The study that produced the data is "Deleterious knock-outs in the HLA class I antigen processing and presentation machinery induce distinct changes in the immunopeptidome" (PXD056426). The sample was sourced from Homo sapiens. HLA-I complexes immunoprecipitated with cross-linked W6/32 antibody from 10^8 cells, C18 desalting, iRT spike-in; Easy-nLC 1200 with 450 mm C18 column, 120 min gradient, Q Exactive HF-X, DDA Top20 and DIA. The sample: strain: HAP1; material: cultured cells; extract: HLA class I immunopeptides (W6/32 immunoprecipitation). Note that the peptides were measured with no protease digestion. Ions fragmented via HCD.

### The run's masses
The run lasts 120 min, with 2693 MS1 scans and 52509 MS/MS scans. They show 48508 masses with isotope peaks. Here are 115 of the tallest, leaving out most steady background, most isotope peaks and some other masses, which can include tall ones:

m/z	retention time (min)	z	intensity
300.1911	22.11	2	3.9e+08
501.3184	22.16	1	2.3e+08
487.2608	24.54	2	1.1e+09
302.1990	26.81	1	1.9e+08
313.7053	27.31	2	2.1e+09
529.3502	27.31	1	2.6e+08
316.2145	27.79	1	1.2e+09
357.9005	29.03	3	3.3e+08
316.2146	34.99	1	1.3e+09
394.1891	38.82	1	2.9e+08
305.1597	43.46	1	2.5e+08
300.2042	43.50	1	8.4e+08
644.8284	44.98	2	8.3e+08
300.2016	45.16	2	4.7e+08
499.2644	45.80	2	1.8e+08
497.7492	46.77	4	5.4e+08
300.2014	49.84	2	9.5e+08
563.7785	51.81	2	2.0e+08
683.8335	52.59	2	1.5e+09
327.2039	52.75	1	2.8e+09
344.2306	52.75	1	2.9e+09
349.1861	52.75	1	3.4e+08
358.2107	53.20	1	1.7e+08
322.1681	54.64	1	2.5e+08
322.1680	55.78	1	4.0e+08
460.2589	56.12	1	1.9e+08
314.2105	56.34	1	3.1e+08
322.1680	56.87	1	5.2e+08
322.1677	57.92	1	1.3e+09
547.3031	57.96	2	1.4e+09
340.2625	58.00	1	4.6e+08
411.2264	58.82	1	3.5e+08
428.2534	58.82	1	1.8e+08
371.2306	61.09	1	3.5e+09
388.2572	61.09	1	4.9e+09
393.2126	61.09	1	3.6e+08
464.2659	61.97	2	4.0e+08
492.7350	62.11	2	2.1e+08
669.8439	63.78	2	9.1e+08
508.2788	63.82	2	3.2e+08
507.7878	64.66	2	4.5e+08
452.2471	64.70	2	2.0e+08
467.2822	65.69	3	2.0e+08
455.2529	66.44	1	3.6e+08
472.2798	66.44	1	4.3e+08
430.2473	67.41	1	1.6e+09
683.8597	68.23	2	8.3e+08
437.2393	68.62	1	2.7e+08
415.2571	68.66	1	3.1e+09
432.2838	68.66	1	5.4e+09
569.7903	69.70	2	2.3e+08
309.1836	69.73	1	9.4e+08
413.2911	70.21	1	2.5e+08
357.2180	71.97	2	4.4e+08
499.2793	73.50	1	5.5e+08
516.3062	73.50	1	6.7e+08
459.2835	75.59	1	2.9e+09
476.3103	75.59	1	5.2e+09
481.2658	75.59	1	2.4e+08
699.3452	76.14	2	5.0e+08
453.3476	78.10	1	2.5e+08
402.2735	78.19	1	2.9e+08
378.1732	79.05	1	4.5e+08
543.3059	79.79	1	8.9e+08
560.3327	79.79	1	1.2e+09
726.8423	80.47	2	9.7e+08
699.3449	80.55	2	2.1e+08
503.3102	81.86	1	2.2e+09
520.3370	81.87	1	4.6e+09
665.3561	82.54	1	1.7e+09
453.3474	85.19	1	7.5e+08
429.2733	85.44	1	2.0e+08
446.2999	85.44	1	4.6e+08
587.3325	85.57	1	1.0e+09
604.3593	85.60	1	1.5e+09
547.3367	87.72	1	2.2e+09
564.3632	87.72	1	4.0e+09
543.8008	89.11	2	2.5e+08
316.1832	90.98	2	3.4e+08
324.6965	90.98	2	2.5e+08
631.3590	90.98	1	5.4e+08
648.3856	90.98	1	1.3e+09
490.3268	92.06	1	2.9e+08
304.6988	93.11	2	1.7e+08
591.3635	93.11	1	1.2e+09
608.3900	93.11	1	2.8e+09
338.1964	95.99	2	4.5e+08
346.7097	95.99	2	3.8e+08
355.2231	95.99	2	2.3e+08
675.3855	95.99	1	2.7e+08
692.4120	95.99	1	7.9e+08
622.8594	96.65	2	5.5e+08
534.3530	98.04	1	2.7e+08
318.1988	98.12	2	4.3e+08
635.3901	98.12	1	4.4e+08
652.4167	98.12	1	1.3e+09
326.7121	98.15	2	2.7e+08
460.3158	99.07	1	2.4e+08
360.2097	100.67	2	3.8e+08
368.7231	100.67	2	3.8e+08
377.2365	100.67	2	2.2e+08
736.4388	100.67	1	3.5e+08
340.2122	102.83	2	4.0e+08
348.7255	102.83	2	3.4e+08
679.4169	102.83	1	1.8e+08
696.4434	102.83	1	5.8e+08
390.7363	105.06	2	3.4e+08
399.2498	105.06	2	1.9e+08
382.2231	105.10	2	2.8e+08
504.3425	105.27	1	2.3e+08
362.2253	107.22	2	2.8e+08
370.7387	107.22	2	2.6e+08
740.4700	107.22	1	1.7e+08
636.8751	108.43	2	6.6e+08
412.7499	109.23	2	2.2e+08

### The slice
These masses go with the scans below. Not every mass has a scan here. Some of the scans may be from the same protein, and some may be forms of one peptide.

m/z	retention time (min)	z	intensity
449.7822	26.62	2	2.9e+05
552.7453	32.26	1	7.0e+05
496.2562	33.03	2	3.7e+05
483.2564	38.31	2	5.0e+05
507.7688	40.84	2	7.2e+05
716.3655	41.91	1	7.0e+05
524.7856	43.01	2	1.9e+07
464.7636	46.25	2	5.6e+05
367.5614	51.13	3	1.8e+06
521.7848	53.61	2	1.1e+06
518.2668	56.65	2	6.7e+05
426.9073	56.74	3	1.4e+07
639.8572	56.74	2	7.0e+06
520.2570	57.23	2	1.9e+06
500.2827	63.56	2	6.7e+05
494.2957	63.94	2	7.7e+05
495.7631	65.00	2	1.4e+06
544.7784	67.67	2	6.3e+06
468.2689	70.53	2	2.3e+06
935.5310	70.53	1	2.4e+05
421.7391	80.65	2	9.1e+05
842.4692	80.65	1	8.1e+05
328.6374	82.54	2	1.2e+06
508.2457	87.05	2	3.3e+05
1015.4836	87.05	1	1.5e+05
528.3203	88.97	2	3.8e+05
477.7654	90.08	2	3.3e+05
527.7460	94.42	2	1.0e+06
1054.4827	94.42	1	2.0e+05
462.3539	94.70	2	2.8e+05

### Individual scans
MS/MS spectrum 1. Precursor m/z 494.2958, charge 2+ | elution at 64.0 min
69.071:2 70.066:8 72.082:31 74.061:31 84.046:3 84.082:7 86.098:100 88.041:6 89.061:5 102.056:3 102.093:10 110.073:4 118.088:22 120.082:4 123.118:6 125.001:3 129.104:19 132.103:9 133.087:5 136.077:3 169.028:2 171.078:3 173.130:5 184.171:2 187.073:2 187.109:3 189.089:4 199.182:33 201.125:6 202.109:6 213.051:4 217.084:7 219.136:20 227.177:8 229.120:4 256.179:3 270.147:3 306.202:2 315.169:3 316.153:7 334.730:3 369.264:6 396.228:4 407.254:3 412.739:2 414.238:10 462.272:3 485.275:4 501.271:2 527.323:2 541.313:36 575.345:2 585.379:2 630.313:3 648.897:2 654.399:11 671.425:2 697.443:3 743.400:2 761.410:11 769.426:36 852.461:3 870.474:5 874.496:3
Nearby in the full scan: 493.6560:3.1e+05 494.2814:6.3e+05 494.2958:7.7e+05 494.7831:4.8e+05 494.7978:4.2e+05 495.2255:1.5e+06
Identified fragments: 118.088 [y1 +V], 219.136 [y2 +T], 761.410 [y7], 874.496 [y8 +L], 227.177 [b2 +LL], 201.125 [y2-H2O], 316.153 [y3-H2O], 743.400 [y7-H2O], 199.182 [a2], 189.089 [int DT-CO], 217.084 [int DT], 229.120 [int LD], 315.169 [int LNS], 72.082 [imm. V], 74.061 [imm. T], 86.098 [imm. L/I], 88.041 [imm. D]
Best match: LLNSLLDTV (0.75) / LLDAIKSEV (0.20)
More than one peptide fits the precursor and some of the fragments.

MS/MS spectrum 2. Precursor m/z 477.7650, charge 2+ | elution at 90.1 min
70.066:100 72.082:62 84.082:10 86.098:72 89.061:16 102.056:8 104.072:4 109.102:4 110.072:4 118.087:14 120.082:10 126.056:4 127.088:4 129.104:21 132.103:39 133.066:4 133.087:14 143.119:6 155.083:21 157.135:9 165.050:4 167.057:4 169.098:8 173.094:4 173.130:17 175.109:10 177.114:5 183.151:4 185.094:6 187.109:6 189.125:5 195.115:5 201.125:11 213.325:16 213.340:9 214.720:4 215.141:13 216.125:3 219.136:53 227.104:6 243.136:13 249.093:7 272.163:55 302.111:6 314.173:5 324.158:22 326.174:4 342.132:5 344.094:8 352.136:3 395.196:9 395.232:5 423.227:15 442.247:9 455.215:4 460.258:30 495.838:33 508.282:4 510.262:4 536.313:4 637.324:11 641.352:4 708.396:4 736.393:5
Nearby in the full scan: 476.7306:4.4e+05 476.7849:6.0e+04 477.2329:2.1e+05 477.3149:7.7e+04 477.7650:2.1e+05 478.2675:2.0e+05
Identified fragments: 132.103 [y1 +L], 219.136 [y2 +S], 641.352 [y6], 243.136 [b2 +LE], 314.173 [b3 +A], 508.282 [b5 +PP], 637.324 [b6 +E], 736.393 [b7 +V], 201.125 [y2-H2O], 215.141 [a2], 708.396 [a7], 169.098 [int AP], 187.109 [int VS], 195.115 [int PP], 227.104 [int PE], 324.158 [int PPE], 326.174 [int PEV], 395.196 [int EAPP], 423.227 [int PPEV], 510.262 [int PPEVS], 70.066 [imm. P], 72.082 [imm. V], 86.098 [imm. L/I], 102.056 [imm. E]
Best match: LEAPPEVSL (0.99)

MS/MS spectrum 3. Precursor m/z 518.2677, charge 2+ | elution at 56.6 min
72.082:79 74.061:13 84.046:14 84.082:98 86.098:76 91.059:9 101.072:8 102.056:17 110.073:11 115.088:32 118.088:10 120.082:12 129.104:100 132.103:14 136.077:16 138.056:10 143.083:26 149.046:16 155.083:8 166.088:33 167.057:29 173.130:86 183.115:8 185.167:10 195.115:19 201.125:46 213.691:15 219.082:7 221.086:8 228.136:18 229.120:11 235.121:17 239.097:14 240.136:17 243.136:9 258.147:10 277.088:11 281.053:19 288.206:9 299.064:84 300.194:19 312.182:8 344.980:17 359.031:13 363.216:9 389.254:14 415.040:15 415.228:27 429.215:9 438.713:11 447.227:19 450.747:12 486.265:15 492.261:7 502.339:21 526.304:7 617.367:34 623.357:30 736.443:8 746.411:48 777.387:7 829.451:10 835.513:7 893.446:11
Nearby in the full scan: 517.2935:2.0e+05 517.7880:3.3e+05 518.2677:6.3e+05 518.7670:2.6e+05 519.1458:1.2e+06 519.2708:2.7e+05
Identified fragments: 132.103 [y1 +L], 288.206 [y2 +R], 389.254 [y3 +T], 502.339 [y4 +L], 617.367 [y5 +D], 746.411 [y6 +E], 893.446 [y7 +M(+15.99)], 447.227 [y7++], 143.083 [b2 +AA], 829.451 [y7-CH4SO], 415.228 [y7-CH4SO++], 438.713 [y7-NH3++], 115.088 [a2], 486.265 [parent-CH4SO++], 74.061 [imm. T], 84.046 [imm. E-H2O], 86.098 [imm. L/I], 102.056 [imm. E]
Best match: AAM(+15.99)EDLTRL (0.99)

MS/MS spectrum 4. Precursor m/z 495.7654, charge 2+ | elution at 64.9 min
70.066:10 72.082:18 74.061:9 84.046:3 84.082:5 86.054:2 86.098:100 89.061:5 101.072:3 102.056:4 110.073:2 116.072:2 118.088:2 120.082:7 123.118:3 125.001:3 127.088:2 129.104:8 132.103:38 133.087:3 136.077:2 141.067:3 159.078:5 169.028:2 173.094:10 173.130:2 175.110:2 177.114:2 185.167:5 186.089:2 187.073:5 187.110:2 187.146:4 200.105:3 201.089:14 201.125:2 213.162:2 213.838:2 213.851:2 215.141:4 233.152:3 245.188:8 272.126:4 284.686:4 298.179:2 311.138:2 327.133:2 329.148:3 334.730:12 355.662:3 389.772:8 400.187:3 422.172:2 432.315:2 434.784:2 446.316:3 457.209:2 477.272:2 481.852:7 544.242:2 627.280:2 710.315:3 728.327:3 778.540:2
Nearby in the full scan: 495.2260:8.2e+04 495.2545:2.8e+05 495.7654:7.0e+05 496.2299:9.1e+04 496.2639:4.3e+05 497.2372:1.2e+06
Identified fragments: 132.103 [y1 +L], 245.188 [y2 +L], 201.089 [b2 +AE], 272.126 [b3 +A], 400.187 [b4 +Q], 457.209 [b5 +G], 544.242 [b6 +S], 627.280 [b7-H2O], 728.327 [b8-H2O], 173.094 [a2], 186.089 [int QG], 187.146 [int TL-CO], 200.105 [int AQ], 215.141 [int TL], 311.138 [int EAQ-H2O], 329.148 [int EAQ], 74.061 [imm. T], 84.046 [imm. E-H2O], 86.098 [imm. L/I], 101.072 [imm. Q], 102.056 [imm. E]
Best match: AEAQGSTTLL (0.99)

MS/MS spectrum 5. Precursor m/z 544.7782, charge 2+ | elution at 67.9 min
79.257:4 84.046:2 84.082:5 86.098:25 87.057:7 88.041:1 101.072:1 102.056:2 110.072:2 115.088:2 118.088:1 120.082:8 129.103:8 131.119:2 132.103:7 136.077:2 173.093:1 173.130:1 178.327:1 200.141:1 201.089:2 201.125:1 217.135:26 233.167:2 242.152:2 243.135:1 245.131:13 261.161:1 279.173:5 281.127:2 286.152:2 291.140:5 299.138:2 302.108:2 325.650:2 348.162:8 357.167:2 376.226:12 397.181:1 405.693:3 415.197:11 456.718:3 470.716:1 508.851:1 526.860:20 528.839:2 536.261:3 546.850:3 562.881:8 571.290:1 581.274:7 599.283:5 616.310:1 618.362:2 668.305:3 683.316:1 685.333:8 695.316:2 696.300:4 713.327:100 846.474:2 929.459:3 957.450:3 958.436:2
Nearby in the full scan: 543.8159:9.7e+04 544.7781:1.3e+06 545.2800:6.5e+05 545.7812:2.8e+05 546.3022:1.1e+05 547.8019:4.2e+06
Identified fragments: 132.103 [y1 +L], 279.173 [y2 +F], 376.226 [y3 +P], 286.152 [b2 +RE], 415.197 [b3 +E], 599.283 [b5 +PS], 713.327 [b6 +N], 357.167 [b6++], 405.693 [b7++ +P], 957.450 [b8 +F], 261.161 [y2-H2O], 581.274 [b5-H2O], 291.140 [b5-H2O++], 695.316 [b6-H2O], 696.300 [b6-NH3], 348.162 [b6-H2O++], 470.716 [b8-NH3++], 571.290 [a5], 685.333 [a6], 929.459 [a8], 536.261 [parent-NH3++], 217.135 [int PF-CO], 245.131 [int PF], 281.127 [int PSN-H2O], 299.138 [int PSN], 84.046 [imm. E-H2O], 86.098 [imm. L/I], 87.057 [imm. N], 102.056 [imm. E], 120.082 [imm. F]
Best match: REEPSNPFL (0.99)

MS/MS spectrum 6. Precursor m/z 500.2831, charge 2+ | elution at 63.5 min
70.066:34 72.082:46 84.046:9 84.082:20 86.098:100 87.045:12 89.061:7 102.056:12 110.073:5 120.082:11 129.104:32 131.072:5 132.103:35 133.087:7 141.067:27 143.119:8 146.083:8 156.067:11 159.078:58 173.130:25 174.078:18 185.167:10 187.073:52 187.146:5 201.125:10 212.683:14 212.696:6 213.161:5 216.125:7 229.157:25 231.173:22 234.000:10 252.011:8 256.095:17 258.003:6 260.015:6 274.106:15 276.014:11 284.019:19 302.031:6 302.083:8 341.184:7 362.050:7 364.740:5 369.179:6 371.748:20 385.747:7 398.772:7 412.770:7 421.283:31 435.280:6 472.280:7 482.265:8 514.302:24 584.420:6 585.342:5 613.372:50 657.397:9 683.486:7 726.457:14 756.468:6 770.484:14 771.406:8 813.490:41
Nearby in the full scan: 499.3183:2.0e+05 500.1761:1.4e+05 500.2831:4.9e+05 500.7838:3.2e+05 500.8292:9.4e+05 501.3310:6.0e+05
Identified fragments: 132.103 [y1 +L], 229.157 [y2 +P], 514.302 [y4 +RE], 613.372 [y5 +V], 726.457 [y6 +L], 813.490 [y7 +S], 187.073 [b2 +GE], 274.106 [b3 +S], 771.406 [b7], 256.095 [b3-H2O], 369.179 [b4-H2O], 159.078 [a2], 173.130 [int SL-CO], 185.167 [int LV-CO], 201.125 [int SL], 213.161 [int LV], 70.066 [imm. P], 72.082 [imm. V], 84.046 [imm. E-H2O], 86.098 [imm. L/I], 102.056 [imm. E]
Best match: GESLVREPL (0.99)

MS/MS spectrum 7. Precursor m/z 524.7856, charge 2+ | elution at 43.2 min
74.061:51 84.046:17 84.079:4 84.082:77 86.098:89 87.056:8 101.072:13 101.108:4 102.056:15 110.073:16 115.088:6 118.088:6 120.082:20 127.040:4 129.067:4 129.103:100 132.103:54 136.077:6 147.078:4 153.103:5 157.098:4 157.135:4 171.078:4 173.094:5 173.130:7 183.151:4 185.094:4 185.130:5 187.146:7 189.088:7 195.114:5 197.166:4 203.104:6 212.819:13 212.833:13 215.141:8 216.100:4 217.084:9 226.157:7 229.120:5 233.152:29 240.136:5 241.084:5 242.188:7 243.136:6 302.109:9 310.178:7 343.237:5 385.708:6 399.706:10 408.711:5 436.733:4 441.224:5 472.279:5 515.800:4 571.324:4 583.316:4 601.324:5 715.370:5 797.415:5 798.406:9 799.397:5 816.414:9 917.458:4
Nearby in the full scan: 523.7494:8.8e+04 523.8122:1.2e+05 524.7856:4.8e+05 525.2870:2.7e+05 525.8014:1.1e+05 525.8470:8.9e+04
Identified fragments: 132.103 [y1 +L], 233.152 [y2 +T], 242.188 [b2 +KL], 343.237 [b3 +T], 472.279 [b4 +E], 601.324 [b5 +E], 715.370 [b6 +N], 816.414 [b7 +T], 408.711 [b7++], 917.458 [b8 +T], 215.141 [y2-H2O], 583.316 [b5-H2O], 798.406 [b7-H2O], 799.397 [b7-NH3], 399.706 [b7-H2O++], 101.108 [a1], 74.061 [imm. T], 84.046 [imm. E-H2O], 84.082 [imm. K-NH3], 86.098 [imm. L/I], 87.056 [imm. N], 102.056 [imm. E]
Best match: KLTEENTTL (0.99)

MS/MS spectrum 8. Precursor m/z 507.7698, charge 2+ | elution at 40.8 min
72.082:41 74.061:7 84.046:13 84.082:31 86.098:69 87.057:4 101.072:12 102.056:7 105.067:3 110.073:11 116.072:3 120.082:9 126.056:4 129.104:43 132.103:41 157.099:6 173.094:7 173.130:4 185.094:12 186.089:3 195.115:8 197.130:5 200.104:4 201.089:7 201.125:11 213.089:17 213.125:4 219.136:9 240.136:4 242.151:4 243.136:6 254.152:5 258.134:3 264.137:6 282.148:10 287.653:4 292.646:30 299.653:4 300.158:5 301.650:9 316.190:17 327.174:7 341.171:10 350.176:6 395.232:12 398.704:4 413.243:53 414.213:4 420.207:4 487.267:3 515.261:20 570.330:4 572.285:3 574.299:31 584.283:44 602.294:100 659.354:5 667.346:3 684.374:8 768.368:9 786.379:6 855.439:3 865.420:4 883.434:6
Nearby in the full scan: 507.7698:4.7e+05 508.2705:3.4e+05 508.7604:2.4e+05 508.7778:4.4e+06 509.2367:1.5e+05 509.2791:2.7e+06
Identified fragments: 132.103 [y1 +L], 219.136 [y2 +S], 316.190 [y3 +P], 413.243 [y4 +P], 515.261 [b4], 258.134 [b4++], 602.294 [b5 +S], 301.650 [b5++], 350.176 [b6++ +P], 398.704 [b7++ +P], 883.434 [b8 +S], 201.125 [y2-H2O], 395.232 [y4-H2O], 584.283 [b5-H2O], 292.646 [b5-H2O++], 341.171 [b6-H2O++], 865.420 [b8-H2O], 487.267 [a4], 574.299 [a5], 855.439 [a8], 157.099 [int SP-CO], 185.094 [int SP], 195.115 [int PP], 264.137 [int SPP-H2O], 282.148 [int SPP], 74.061 [imm. T], 84.046 [imm. E-H2O], 86.098 [imm. L/I], 101.072 [imm. Q], 102.056 [imm. E]
Best match: RETQSPPSL (0.99)

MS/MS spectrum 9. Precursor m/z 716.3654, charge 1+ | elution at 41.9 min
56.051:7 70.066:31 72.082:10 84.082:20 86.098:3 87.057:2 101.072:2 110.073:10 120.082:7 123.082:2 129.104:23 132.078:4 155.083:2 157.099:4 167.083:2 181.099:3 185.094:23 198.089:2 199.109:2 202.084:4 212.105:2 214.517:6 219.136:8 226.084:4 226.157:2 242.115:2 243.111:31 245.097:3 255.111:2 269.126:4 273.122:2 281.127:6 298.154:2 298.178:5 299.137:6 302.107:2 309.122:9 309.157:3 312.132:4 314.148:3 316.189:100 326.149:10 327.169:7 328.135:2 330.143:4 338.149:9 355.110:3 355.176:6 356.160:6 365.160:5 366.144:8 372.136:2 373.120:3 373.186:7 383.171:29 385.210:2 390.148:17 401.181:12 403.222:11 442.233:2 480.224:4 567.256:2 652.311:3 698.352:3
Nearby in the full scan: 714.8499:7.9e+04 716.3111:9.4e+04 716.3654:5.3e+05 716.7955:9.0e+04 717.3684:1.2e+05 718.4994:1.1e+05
Identified fragments: 219.136 [y2 +SL], 316.189 [y3 +P], 403.222 [y4 +S], 314.148 [b5], 401.181 [b6 +S], 298.178 [y3-H2O], 385.210 [y4-H2O], 442.233 [y5-H2O], 383.171 [b6-H2O], 480.224 [b7-H2O], 567.256 [b8-H2O], 101.072 [a2], 373.186 [a6], 698.352 [parent-H2O], 157.099 [int SP-CO], 167.083 [int SP-H2O], 185.094 [int SP], 202.084 [int GGS], 242.115 [int GSP], 243.111 [int GAGG], 273.122 [int AGGS], 299.137 [int GGSP], 70.066 [imm. P], 86.098 [imm. L/I]
Best match: AGAGGSPSL (0.85)

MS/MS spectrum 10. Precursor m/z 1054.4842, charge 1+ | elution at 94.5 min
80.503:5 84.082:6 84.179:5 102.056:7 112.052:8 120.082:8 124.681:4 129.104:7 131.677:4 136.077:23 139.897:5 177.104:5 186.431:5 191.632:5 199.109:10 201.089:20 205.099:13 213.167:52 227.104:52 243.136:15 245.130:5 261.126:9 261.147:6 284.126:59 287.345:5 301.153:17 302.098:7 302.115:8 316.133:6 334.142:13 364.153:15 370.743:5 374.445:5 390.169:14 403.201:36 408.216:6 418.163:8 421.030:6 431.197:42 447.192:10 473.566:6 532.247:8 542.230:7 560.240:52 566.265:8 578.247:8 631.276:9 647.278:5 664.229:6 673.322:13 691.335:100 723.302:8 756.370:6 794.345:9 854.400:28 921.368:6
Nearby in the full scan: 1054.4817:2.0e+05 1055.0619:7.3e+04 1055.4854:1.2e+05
Identified fragments: 261.147 [y2 +EI], 408.216 [y3 +F], 691.335 [y6 +PEG], 854.400 [y7 +Y], 201.089 [b2 +AE], 364.153 [b3 +Y], 647.278 [b6 +PEG], 794.345 [b7 +F], 243.136 [y2-H2O], 673.322 [y6-H2O], 284.126 [int PEG], 316.133 [int EGF-H2O], 334.142 [int EGF], 390.169 [int EYP], 431.197 [int PEGF], 447.192 [int YPEG], 560.240 [int PEGFE], 102.056 [imm. E], 120.082 [imm. F], 136.077 [imm. Y]
Best match: AEYPEGFEI (0.99)

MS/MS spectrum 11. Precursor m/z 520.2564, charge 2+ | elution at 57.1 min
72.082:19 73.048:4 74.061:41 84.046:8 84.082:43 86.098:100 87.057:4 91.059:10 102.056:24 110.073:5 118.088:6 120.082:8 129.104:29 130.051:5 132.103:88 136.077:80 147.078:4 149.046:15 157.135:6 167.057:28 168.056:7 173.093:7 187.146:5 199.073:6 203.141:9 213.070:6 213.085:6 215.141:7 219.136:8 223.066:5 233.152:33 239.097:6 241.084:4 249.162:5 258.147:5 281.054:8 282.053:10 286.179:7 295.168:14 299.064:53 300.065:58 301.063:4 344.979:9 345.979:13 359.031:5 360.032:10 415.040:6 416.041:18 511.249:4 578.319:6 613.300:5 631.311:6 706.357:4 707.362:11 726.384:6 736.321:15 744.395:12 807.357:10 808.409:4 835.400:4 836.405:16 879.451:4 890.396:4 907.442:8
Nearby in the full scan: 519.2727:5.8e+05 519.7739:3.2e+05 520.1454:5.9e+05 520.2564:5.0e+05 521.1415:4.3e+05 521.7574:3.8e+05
Identified fragments: 132.103 [y1 +L], 233.152 [y2 +T], 258.147 [b2 +KE], 736.321 [b6], 807.357 [b7 +A], 215.141 [y2-H2O], 286.179 [y3-H2O], 890.396 [b8-H2O], 511.249 [parent-H2O++], 74.061 [imm. T], 84.046 [imm. E-H2O], 84.082 [imm. K-NH3], 86.098 [imm. L/I], 102.056 [imm. E], 120.082 [imm. F]
Best match: KEDFSEATL (0.99)

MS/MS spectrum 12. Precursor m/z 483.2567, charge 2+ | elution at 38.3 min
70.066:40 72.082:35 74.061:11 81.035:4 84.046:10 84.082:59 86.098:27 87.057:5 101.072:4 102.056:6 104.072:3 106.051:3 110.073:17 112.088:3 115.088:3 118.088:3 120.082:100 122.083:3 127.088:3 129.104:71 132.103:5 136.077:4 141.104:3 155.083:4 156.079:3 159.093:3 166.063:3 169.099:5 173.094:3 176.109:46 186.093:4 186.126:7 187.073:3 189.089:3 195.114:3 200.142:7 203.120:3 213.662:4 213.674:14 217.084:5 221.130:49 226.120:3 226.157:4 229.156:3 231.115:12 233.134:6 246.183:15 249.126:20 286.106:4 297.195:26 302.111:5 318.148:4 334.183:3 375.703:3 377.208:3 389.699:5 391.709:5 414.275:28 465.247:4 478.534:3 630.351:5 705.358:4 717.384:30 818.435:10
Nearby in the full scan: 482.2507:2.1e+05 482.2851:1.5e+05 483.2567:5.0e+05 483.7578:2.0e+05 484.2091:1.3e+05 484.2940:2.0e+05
Identified fragments: 118.088 [y1 +V], 246.183 [y2 +K], 414.275 [y4 +PA], 630.351 [y6 +SE], 717.384 [y7 +S], 818.435 [y8 +T], 249.126 [b2 +FT], 229.156 [y2-NH3], 231.115 [b2-H2O], 318.148 [b3-H2O], 221.130 [a2], 141.104 [int PA-CO], 169.099 [int PA], 189.089 [int TS], 200.142 [int AK], 217.084 [int SE], 297.195 [int PAK], 70.066 [imm. P], 72.082 [imm. V], 74.061 [imm. T], 84.046 [imm. E-H2O], 84.082 [imm. K-NH3], 102.056 [imm. E], 120.082 [imm. F]
Best match: FTSSEPAKV (0.99)

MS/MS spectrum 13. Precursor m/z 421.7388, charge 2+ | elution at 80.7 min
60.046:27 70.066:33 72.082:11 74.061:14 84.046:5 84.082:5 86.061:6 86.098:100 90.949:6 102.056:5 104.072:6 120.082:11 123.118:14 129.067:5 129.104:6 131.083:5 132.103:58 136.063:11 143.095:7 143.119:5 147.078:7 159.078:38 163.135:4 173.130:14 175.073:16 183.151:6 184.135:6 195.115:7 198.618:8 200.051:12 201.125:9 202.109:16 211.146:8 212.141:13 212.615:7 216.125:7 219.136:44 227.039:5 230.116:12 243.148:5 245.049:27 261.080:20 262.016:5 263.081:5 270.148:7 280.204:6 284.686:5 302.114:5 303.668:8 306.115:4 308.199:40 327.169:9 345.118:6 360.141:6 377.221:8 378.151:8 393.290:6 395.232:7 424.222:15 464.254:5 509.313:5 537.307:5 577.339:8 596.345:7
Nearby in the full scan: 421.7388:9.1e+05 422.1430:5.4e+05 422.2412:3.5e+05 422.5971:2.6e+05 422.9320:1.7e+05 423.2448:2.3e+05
Identified fragments: 132.103 [y1 +L], 219.136 [y2 +S], 159.078 [b2 +TG], 230.116 [b3 +A], 327.169 [b4 +P], 424.222 [b5 +P], 537.307 [b6 +L], 201.125 [y2-H2O], 74.061 [a1], 131.083 [a2], 509.313 [a6], 129.067 [int GA], 147.078 [int SS-CO], 175.073 [int SS], 183.151 [int PL-CO], 195.115 [int PP], 211.146 [int PL], 308.199 [int PPL], 395.232 [int PPLS], 60.046 [imm. S], 70.066 [imm. P], 86.098 [imm. L/I]
Best match: TGAPPLSSL (0.95)

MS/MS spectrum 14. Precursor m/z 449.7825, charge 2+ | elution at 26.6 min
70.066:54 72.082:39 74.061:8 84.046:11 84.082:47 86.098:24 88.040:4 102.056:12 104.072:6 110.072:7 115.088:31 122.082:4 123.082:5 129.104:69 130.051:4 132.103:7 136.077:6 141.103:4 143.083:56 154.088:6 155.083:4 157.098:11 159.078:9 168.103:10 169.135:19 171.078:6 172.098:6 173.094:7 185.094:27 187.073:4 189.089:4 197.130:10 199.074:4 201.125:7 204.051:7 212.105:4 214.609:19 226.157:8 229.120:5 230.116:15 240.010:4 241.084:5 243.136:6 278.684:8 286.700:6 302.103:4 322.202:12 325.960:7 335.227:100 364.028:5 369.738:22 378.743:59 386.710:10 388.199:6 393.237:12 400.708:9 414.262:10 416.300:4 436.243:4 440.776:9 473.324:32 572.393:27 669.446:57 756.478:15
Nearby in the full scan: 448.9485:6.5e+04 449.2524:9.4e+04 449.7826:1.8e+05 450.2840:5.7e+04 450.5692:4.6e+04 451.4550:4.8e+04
Identified fragments: 132.103 [y1 +L], 416.300 [y3 +KR], 473.324 [y4 +G], 572.393 [y5 +V], 286.700 [y5++], 669.446 [y6 +P], 335.227 [y6++], 756.478 [y7 +S], 378.743 [y7++], 414.262 [y8++ +A], 143.083 [b2 +AA], 230.116 [b3 +S], 369.738 [y7-H2O++], 212.105 [b3-H2O], 115.088 [a2], 440.776 [parent-H2O++], 129.104 [int VG-CO], 157.098 [int VG], 159.078 [int AS], 169.135 [int PV-CO], 185.094 [int SP], 197.130 [int PV], 70.066 [imm. P], 72.082 [imm. V], 84.082 [imm. K-NH3], 86.098 [imm. L/I]
Best match: AASPVGKRL (0.99)

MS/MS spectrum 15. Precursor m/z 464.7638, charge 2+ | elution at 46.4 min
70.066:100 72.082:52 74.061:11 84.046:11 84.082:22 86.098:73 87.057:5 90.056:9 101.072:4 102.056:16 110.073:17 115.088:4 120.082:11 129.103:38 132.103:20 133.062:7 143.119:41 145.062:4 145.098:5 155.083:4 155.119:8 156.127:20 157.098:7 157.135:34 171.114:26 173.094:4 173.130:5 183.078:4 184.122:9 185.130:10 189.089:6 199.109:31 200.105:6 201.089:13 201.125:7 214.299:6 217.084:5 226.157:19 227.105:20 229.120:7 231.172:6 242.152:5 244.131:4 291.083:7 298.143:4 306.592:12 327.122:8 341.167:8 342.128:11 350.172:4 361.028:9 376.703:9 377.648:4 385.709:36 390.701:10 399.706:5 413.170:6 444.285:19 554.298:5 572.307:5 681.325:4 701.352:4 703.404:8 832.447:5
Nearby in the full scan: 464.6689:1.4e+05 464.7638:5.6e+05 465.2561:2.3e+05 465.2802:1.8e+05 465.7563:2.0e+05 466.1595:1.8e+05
Identified fragments: 132.103 [y1 +L], 444.285 [y4 +PKS], 171.114 [b2 +GL], 242.152 [b3 +A], 201.125 [y2-H2O], 390.701 [b8-NH3++], 143.119 [a2], 70.066 [imm. P], 84.046 [imm. Q-NH3], 84.082 [imm. K-NH3], 86.098 [imm. L/I], 101.072 [imm. Q]
Best match: GLAQDPKSL (0.98)

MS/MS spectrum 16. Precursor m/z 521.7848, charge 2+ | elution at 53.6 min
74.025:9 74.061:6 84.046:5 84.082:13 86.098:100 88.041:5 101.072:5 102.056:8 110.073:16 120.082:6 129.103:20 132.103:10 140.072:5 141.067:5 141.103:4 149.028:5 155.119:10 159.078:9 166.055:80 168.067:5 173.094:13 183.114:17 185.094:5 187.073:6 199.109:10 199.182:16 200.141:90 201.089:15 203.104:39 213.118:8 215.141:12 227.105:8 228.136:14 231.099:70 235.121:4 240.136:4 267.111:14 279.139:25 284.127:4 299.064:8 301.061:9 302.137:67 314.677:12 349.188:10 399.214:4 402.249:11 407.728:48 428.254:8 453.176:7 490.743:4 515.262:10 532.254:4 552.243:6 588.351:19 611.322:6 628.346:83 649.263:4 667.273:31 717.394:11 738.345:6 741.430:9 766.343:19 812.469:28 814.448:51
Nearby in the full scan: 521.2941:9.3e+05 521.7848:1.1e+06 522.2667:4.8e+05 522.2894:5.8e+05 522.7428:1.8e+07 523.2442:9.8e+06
Identified fragments: 132.103 [y1 +L], 402.249 [y3 +NR], 628.346 [y5 +PE], 314.677 [y5++], 741.430 [y6 +L], 812.469 [y7 +A], 231.099 [b2 +TE], 302.137 [b3 +A], 611.322 [y5-NH3], 284.127 [b3-H2O], 74.061 [a1], 203.104 [a2], 84.046 [imm. E-H2O], 86.098 [imm. L/I], 102.056 [imm. E]
Best match: TEALPENRL (0.99)

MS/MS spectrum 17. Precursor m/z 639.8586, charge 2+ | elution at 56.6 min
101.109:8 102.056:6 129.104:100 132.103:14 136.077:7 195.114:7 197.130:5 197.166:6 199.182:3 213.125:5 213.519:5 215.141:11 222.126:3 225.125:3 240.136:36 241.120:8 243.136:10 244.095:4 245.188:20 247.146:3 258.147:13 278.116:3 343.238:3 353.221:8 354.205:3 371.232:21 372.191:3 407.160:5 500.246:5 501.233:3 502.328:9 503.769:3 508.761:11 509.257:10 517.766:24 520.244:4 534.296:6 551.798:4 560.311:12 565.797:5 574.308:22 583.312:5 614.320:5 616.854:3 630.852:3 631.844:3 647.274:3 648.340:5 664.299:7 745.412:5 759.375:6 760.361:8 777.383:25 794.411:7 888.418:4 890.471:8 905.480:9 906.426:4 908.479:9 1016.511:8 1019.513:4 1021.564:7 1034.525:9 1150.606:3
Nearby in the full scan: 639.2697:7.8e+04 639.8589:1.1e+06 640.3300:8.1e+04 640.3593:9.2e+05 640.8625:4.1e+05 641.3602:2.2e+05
Identified fragments: 132.103 [y1 +L], 245.188 [y2 +L], 502.328 [y4 +KE], 745.412 [y6 +NE], 908.479 [y7 +Y], 1021.564 [y8 +I], 1150.606 [y9 +E], 258.147 [b2 +KE], 371.232 [b3 +I], 534.296 [b4 +Y], 648.340 [b5 +N], 777.383 [b6 +E], 905.480 [b7 +K], 1034.525 [b8 +E], 517.766 [b8++], 574.308 [b9++ +L], 890.471 [y7-H2O], 240.136 [b2-H2O], 241.120 [b2-NH3], 353.221 [b3-H2O], 354.205 [b3-NH3], 759.375 [b6-H2O], 760.361 [b6-NH3], 1016.511 [b8-H2O], 508.761 [b8-H2O++], 509.257 [b8-NH3++], 565.797 [b9-NH3++], 101.109 [a1], 343.238 [a3], 630.852 [parent-H2O++], 215.141 [int EI-CO], 225.125 [int EI-H2O], 243.136 [int EI], 244.095 [int NE], 278.116 [int YN], 372.191 [int NEK], 407.160 [int YNE], 501.233 [int NEKE], 520.244 [int EIYN], 102.056 [imm. E], 136.077 [imm. Y]
Best match: KEIYNEKELL (0.99)

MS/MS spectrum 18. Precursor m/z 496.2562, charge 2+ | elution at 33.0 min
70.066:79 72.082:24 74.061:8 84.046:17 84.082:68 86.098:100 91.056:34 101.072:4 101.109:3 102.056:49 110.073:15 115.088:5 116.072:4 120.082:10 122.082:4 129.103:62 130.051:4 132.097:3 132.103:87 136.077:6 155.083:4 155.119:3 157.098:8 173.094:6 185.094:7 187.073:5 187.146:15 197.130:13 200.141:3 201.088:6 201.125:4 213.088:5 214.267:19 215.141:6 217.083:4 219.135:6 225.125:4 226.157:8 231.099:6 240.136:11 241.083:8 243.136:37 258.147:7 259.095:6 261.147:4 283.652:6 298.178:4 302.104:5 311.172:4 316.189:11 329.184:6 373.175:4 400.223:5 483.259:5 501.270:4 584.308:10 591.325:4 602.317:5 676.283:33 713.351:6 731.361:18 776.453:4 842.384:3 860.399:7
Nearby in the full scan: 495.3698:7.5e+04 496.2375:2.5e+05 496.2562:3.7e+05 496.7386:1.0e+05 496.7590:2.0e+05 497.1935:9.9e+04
Identified fragments: 132.103 [y1 +L], 261.147 [y2 +E], 258.147 [b2 +KE], 329.184 [b3 +A], 400.223 [b4 +A], 501.270 [b5 +T], 602.317 [b6 +T], 731.361 [b7 +E], 860.399 [b8 +E], 243.136 [y2-H2O], 240.136 [b2-H2O], 311.172 [b3-H2O], 483.259 [b5-H2O], 584.308 [b6-H2O], 713.351 [b7-H2O], 101.109 [a1], 373.175 [int EAAT], 74.061 [imm. T], 84.046 [imm. E-H2O], 84.082 [imm. K-NH3], 86.098 [imm. L/I], 102.056 [imm. E]
Best match: KEAATTEEL (0.99)

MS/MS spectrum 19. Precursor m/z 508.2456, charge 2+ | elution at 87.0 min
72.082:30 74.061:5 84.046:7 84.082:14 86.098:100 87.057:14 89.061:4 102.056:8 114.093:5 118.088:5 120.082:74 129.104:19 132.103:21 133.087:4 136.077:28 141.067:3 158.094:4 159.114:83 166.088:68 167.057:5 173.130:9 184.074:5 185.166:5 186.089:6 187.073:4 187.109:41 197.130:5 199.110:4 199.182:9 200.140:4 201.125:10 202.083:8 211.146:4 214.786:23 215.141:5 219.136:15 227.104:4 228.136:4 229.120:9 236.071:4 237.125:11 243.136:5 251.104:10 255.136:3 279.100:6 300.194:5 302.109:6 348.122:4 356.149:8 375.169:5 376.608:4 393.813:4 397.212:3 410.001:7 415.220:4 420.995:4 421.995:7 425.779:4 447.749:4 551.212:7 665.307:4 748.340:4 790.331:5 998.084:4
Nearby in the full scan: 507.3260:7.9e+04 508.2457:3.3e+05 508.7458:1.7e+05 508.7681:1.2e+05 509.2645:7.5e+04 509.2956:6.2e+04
Identified fragments: 166.088 [y1 +F], 237.125 [y2 +A], 187.109 [b2 +SV], 300.194 [b3 +I], 415.220 [b4 +D], 397.212 [b4-H2O], 159.114 [a2], 158.094 [int NA-CO], 184.074 [int SN-H2O], 186.089 [int NA], 201.125 [int ID-CO], 202.083 [int SN], 229.120 [int ID], 251.104 [int YS], 279.100 [int DY], 72.082 [imm. V], 86.098 [imm. L/I], 87.057 [imm. N], 120.082 [imm. F], 136.077 [imm. Y]
Best match: SVIDYSNAF (0.99)

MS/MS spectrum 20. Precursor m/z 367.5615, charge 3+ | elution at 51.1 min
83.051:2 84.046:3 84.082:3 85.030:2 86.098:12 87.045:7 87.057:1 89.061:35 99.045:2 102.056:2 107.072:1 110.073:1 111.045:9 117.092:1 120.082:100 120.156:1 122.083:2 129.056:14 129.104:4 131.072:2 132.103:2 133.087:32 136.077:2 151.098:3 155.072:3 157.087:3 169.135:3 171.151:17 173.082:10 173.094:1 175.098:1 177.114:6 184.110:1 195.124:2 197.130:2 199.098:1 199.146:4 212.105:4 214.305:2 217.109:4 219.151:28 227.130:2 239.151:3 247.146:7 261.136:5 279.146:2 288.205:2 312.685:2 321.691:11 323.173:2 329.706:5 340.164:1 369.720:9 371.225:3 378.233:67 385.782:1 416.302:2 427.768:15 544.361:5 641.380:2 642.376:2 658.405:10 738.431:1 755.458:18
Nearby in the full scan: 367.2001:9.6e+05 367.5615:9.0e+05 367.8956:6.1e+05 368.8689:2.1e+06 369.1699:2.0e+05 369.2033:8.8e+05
Identified fragments: 132.103 [y1 +L], 288.205 [y2 +R], 416.302 [y3 +K], 544.361 [y4 +Q], 658.405 [y5 +N], 329.706 [y5++], 755.458 [y6 +P], 378.233 [y6++], 427.768 [y7++ +V], 247.146 [b2 +FV], 641.380 [y5-NH3], 738.431 [y6-NH3], 369.720 [y6-NH3++], 219.151 [a2], 169.135 [int VP-CO], 171.151 [int VV-CO], 184.110 [int PN-CO], 197.130 [int VP], 199.146 [int VV], 212.105 [int PN], 340.164 [int PNQ], 84.046 [imm. Q-NH3], 84.082 [imm. K-NH3], 86.098 [imm. L/I], 87.057 [imm. N], 120.082 [imm. F]
Best match: FVVPNQKRL (0.99)

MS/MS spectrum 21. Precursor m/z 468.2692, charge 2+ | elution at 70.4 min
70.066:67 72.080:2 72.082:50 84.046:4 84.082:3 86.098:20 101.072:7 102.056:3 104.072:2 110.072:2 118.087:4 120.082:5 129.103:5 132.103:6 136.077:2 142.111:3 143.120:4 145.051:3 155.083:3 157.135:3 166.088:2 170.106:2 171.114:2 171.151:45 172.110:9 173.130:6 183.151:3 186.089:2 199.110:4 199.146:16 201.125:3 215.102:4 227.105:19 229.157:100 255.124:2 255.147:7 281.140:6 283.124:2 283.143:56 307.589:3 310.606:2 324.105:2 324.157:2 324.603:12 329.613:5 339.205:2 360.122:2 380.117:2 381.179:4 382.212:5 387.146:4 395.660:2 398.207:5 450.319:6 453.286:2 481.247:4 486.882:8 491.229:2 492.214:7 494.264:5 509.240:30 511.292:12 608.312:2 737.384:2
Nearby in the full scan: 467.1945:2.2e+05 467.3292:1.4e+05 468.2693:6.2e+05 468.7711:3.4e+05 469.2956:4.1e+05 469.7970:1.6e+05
Identified fragments: 132.103 [y1 +L], 229.157 [y2 +P], 511.292 [y5 +PGQ], 737.384 [y7 +PE], 199.146 [b2 +VV], 339.205 [y3-H2O], 494.264 [y5-NH3], 171.151 [a2], 155.083 [int PG], 186.089 [int GQ], 199.110 [int PE-CO], 227.105 [int PE], 283.143 [int PGQ], 324.157 [int PEP], 381.179 [int PEPG], 509.240 [int PEPGQ], 70.066 [imm. P], 72.080 [imm. V], 84.046 [imm. E-H2O], 86.098 [imm. L/I], 101.072 [imm. Q], 102.056 [imm. E]
Best match: VVPEPGQPL (0.98)

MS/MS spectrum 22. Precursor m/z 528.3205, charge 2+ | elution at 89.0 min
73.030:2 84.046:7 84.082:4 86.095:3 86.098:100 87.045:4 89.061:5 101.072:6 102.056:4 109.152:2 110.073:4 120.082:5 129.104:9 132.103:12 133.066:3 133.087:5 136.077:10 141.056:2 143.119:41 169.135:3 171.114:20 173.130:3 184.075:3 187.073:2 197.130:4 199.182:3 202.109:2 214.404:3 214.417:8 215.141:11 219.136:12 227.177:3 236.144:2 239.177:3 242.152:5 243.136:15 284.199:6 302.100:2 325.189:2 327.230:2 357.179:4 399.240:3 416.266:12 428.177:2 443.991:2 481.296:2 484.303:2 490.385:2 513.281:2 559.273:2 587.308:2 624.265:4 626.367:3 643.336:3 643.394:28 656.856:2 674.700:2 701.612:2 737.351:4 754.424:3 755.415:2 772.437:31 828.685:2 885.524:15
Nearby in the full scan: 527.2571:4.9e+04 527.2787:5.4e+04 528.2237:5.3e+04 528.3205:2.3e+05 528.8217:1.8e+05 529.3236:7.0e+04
Identified fragments: 132.103 [y1 +L], 416.266 [y3 +RQ], 643.394 [y5 +NI], 772.437 [y6 +E], 885.524 [y7 +L], 171.114 [b2 +GL], 284.199 [b3 +L], 242.152 [y2-H2O], 243.136 [y2-NH3], 399.240 [y3-NH3], 626.367 [y5-NH3], 754.424 [y6-H2O], 755.415 [y6-NH3], 143.119 [a2], 199.182 [int LL-CO], 227.177 [int LL], 357.179 [int LEN], 513.281 [int ENIR], 84.046 [imm. E-H2O], 86.098 [imm. L/I], 101.072 [imm. Q], 102.056 [imm. E]
Best match: GLLENIRQL (0.99)

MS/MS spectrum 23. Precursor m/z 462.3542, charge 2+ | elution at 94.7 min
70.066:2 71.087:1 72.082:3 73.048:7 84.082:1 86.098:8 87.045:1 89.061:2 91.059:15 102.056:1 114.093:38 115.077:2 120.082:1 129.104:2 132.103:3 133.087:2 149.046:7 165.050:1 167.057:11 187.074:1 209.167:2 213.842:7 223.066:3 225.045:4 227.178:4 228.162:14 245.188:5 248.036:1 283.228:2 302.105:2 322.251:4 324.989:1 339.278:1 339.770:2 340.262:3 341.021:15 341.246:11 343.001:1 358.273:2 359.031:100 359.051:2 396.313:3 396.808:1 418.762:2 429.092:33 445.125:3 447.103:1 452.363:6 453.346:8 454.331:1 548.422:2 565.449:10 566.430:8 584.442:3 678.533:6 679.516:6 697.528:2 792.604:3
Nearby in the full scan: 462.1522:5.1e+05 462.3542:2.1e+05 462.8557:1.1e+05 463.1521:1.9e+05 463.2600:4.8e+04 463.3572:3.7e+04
Identified fragments: 132.103 [y1 +L], 245.188 [y2 +L], 358.273 [y3 +L], 584.442 [y5 +LL], 697.528 [y6 +L], 227.178 [b2 +LL], 340.262 [b3 +L], 453.346 [b4 +L], 566.430 [b5 +L], 679.516 [b6 +L], 792.604 [b7 +L], 114.093 [y1-H2O], 209.167 [b2-H2O], 322.251 [b3-H2O], 548.422 [b5-H2O], 86.098 [imm. L/I]
Best match: LLLLLLLL (0.25) / IILLLLLI (0.10) / ILLLLLII (0.10)
Leucine and isoleucine cannot be told apart here.

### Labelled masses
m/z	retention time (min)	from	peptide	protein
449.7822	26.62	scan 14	AASPVGKRL	KDM3B
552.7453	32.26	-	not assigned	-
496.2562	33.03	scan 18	KEAATTEEL	SYNE2
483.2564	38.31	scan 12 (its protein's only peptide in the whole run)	FTSSEPAKV	PPM1D (rests on one peptide)
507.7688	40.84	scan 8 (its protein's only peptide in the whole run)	RETQSPPSL	WNK3 (rests on one peptide)
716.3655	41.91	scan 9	AGAGGSPSL	MAP7D3
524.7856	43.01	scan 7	KLTEENTTL	PEG10
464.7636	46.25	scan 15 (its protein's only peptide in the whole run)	GLAQDPKSL	TTC28 (rests on one peptide)
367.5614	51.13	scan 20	FVVPNQKRL	ACSL4
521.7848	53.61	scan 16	TEALPENRL	KNTC1
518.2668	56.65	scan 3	AAM(+15.99)EDLTRL	EIF3E
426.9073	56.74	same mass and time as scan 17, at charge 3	KEIYNEKELL	EIF3E
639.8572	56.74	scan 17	KEIYNEKELL	EIF3E
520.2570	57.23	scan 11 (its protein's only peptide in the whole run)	KEDFSEATL	TP53I3 (rests on one peptide)
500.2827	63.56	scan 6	GESLVREPL	LIG1
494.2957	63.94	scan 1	LLNSLLDTV (uncertain)	PLTP, if the peptide is right
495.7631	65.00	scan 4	AEAQGSTTLL	NUP210
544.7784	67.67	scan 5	REEPSNPFL	KDM3B
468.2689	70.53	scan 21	VVPEPGQPL	CPSF1
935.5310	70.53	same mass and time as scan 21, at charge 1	VVPEPGQPL	CPSF1
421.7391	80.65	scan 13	TGAPPLSSL	BIRC6
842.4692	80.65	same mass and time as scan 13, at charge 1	TGAPPLSSL	BIRC6
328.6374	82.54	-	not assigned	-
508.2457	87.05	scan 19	SVIDYSNAF	PEG10
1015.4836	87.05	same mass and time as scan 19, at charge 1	SVIDYSNAF	PEG10
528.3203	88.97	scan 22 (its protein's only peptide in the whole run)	GLLENIRQL	KIF3A (rests on one peptide)
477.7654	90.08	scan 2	LEAPPEVSL	MAP7D3
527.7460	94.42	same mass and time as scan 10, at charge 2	AEYPEGFEI	ACSL4
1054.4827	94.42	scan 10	AEYPEGFEI	ACSL4
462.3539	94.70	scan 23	LLLLLLLL (only a guess)	SYNE2 (or a close relative), if the peptide is right

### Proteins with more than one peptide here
- Scans 2 and 9: 2 peptides of MAP7 domain-containing protein 3 (MAP7D3, Q8IWC1). These scans cover residues 8-16 and 390-398 of its 876 residues.
- Scans 3 and 17: 2 peptides of Eukaryotic translation initiation factor 3 subunit E (EIF3E, P60228). These scans cover residues 29-38 and 184-192 of its 445 residues.
- Scans 5 and 14: 2 peptides of Lysine-specific demethylase 3B (KDM3B, Q7LBC6). These scans cover residues 5-13 and 630-638 of its 1761 residues.
- Scans 7 and 19: 2 peptides of Retrotransposon-derived protein PEG10 (PEG10, Q86TG7). These scans cover residues 36-44 and 180-188 of its 708 residues.
- Scans 10 and 20: 2 peptides of Long-chain-fatty-acid--CoA ligase 4 (ACSL4, O60488). These scans cover residues 236-244 and 615-623 of its 711 residues.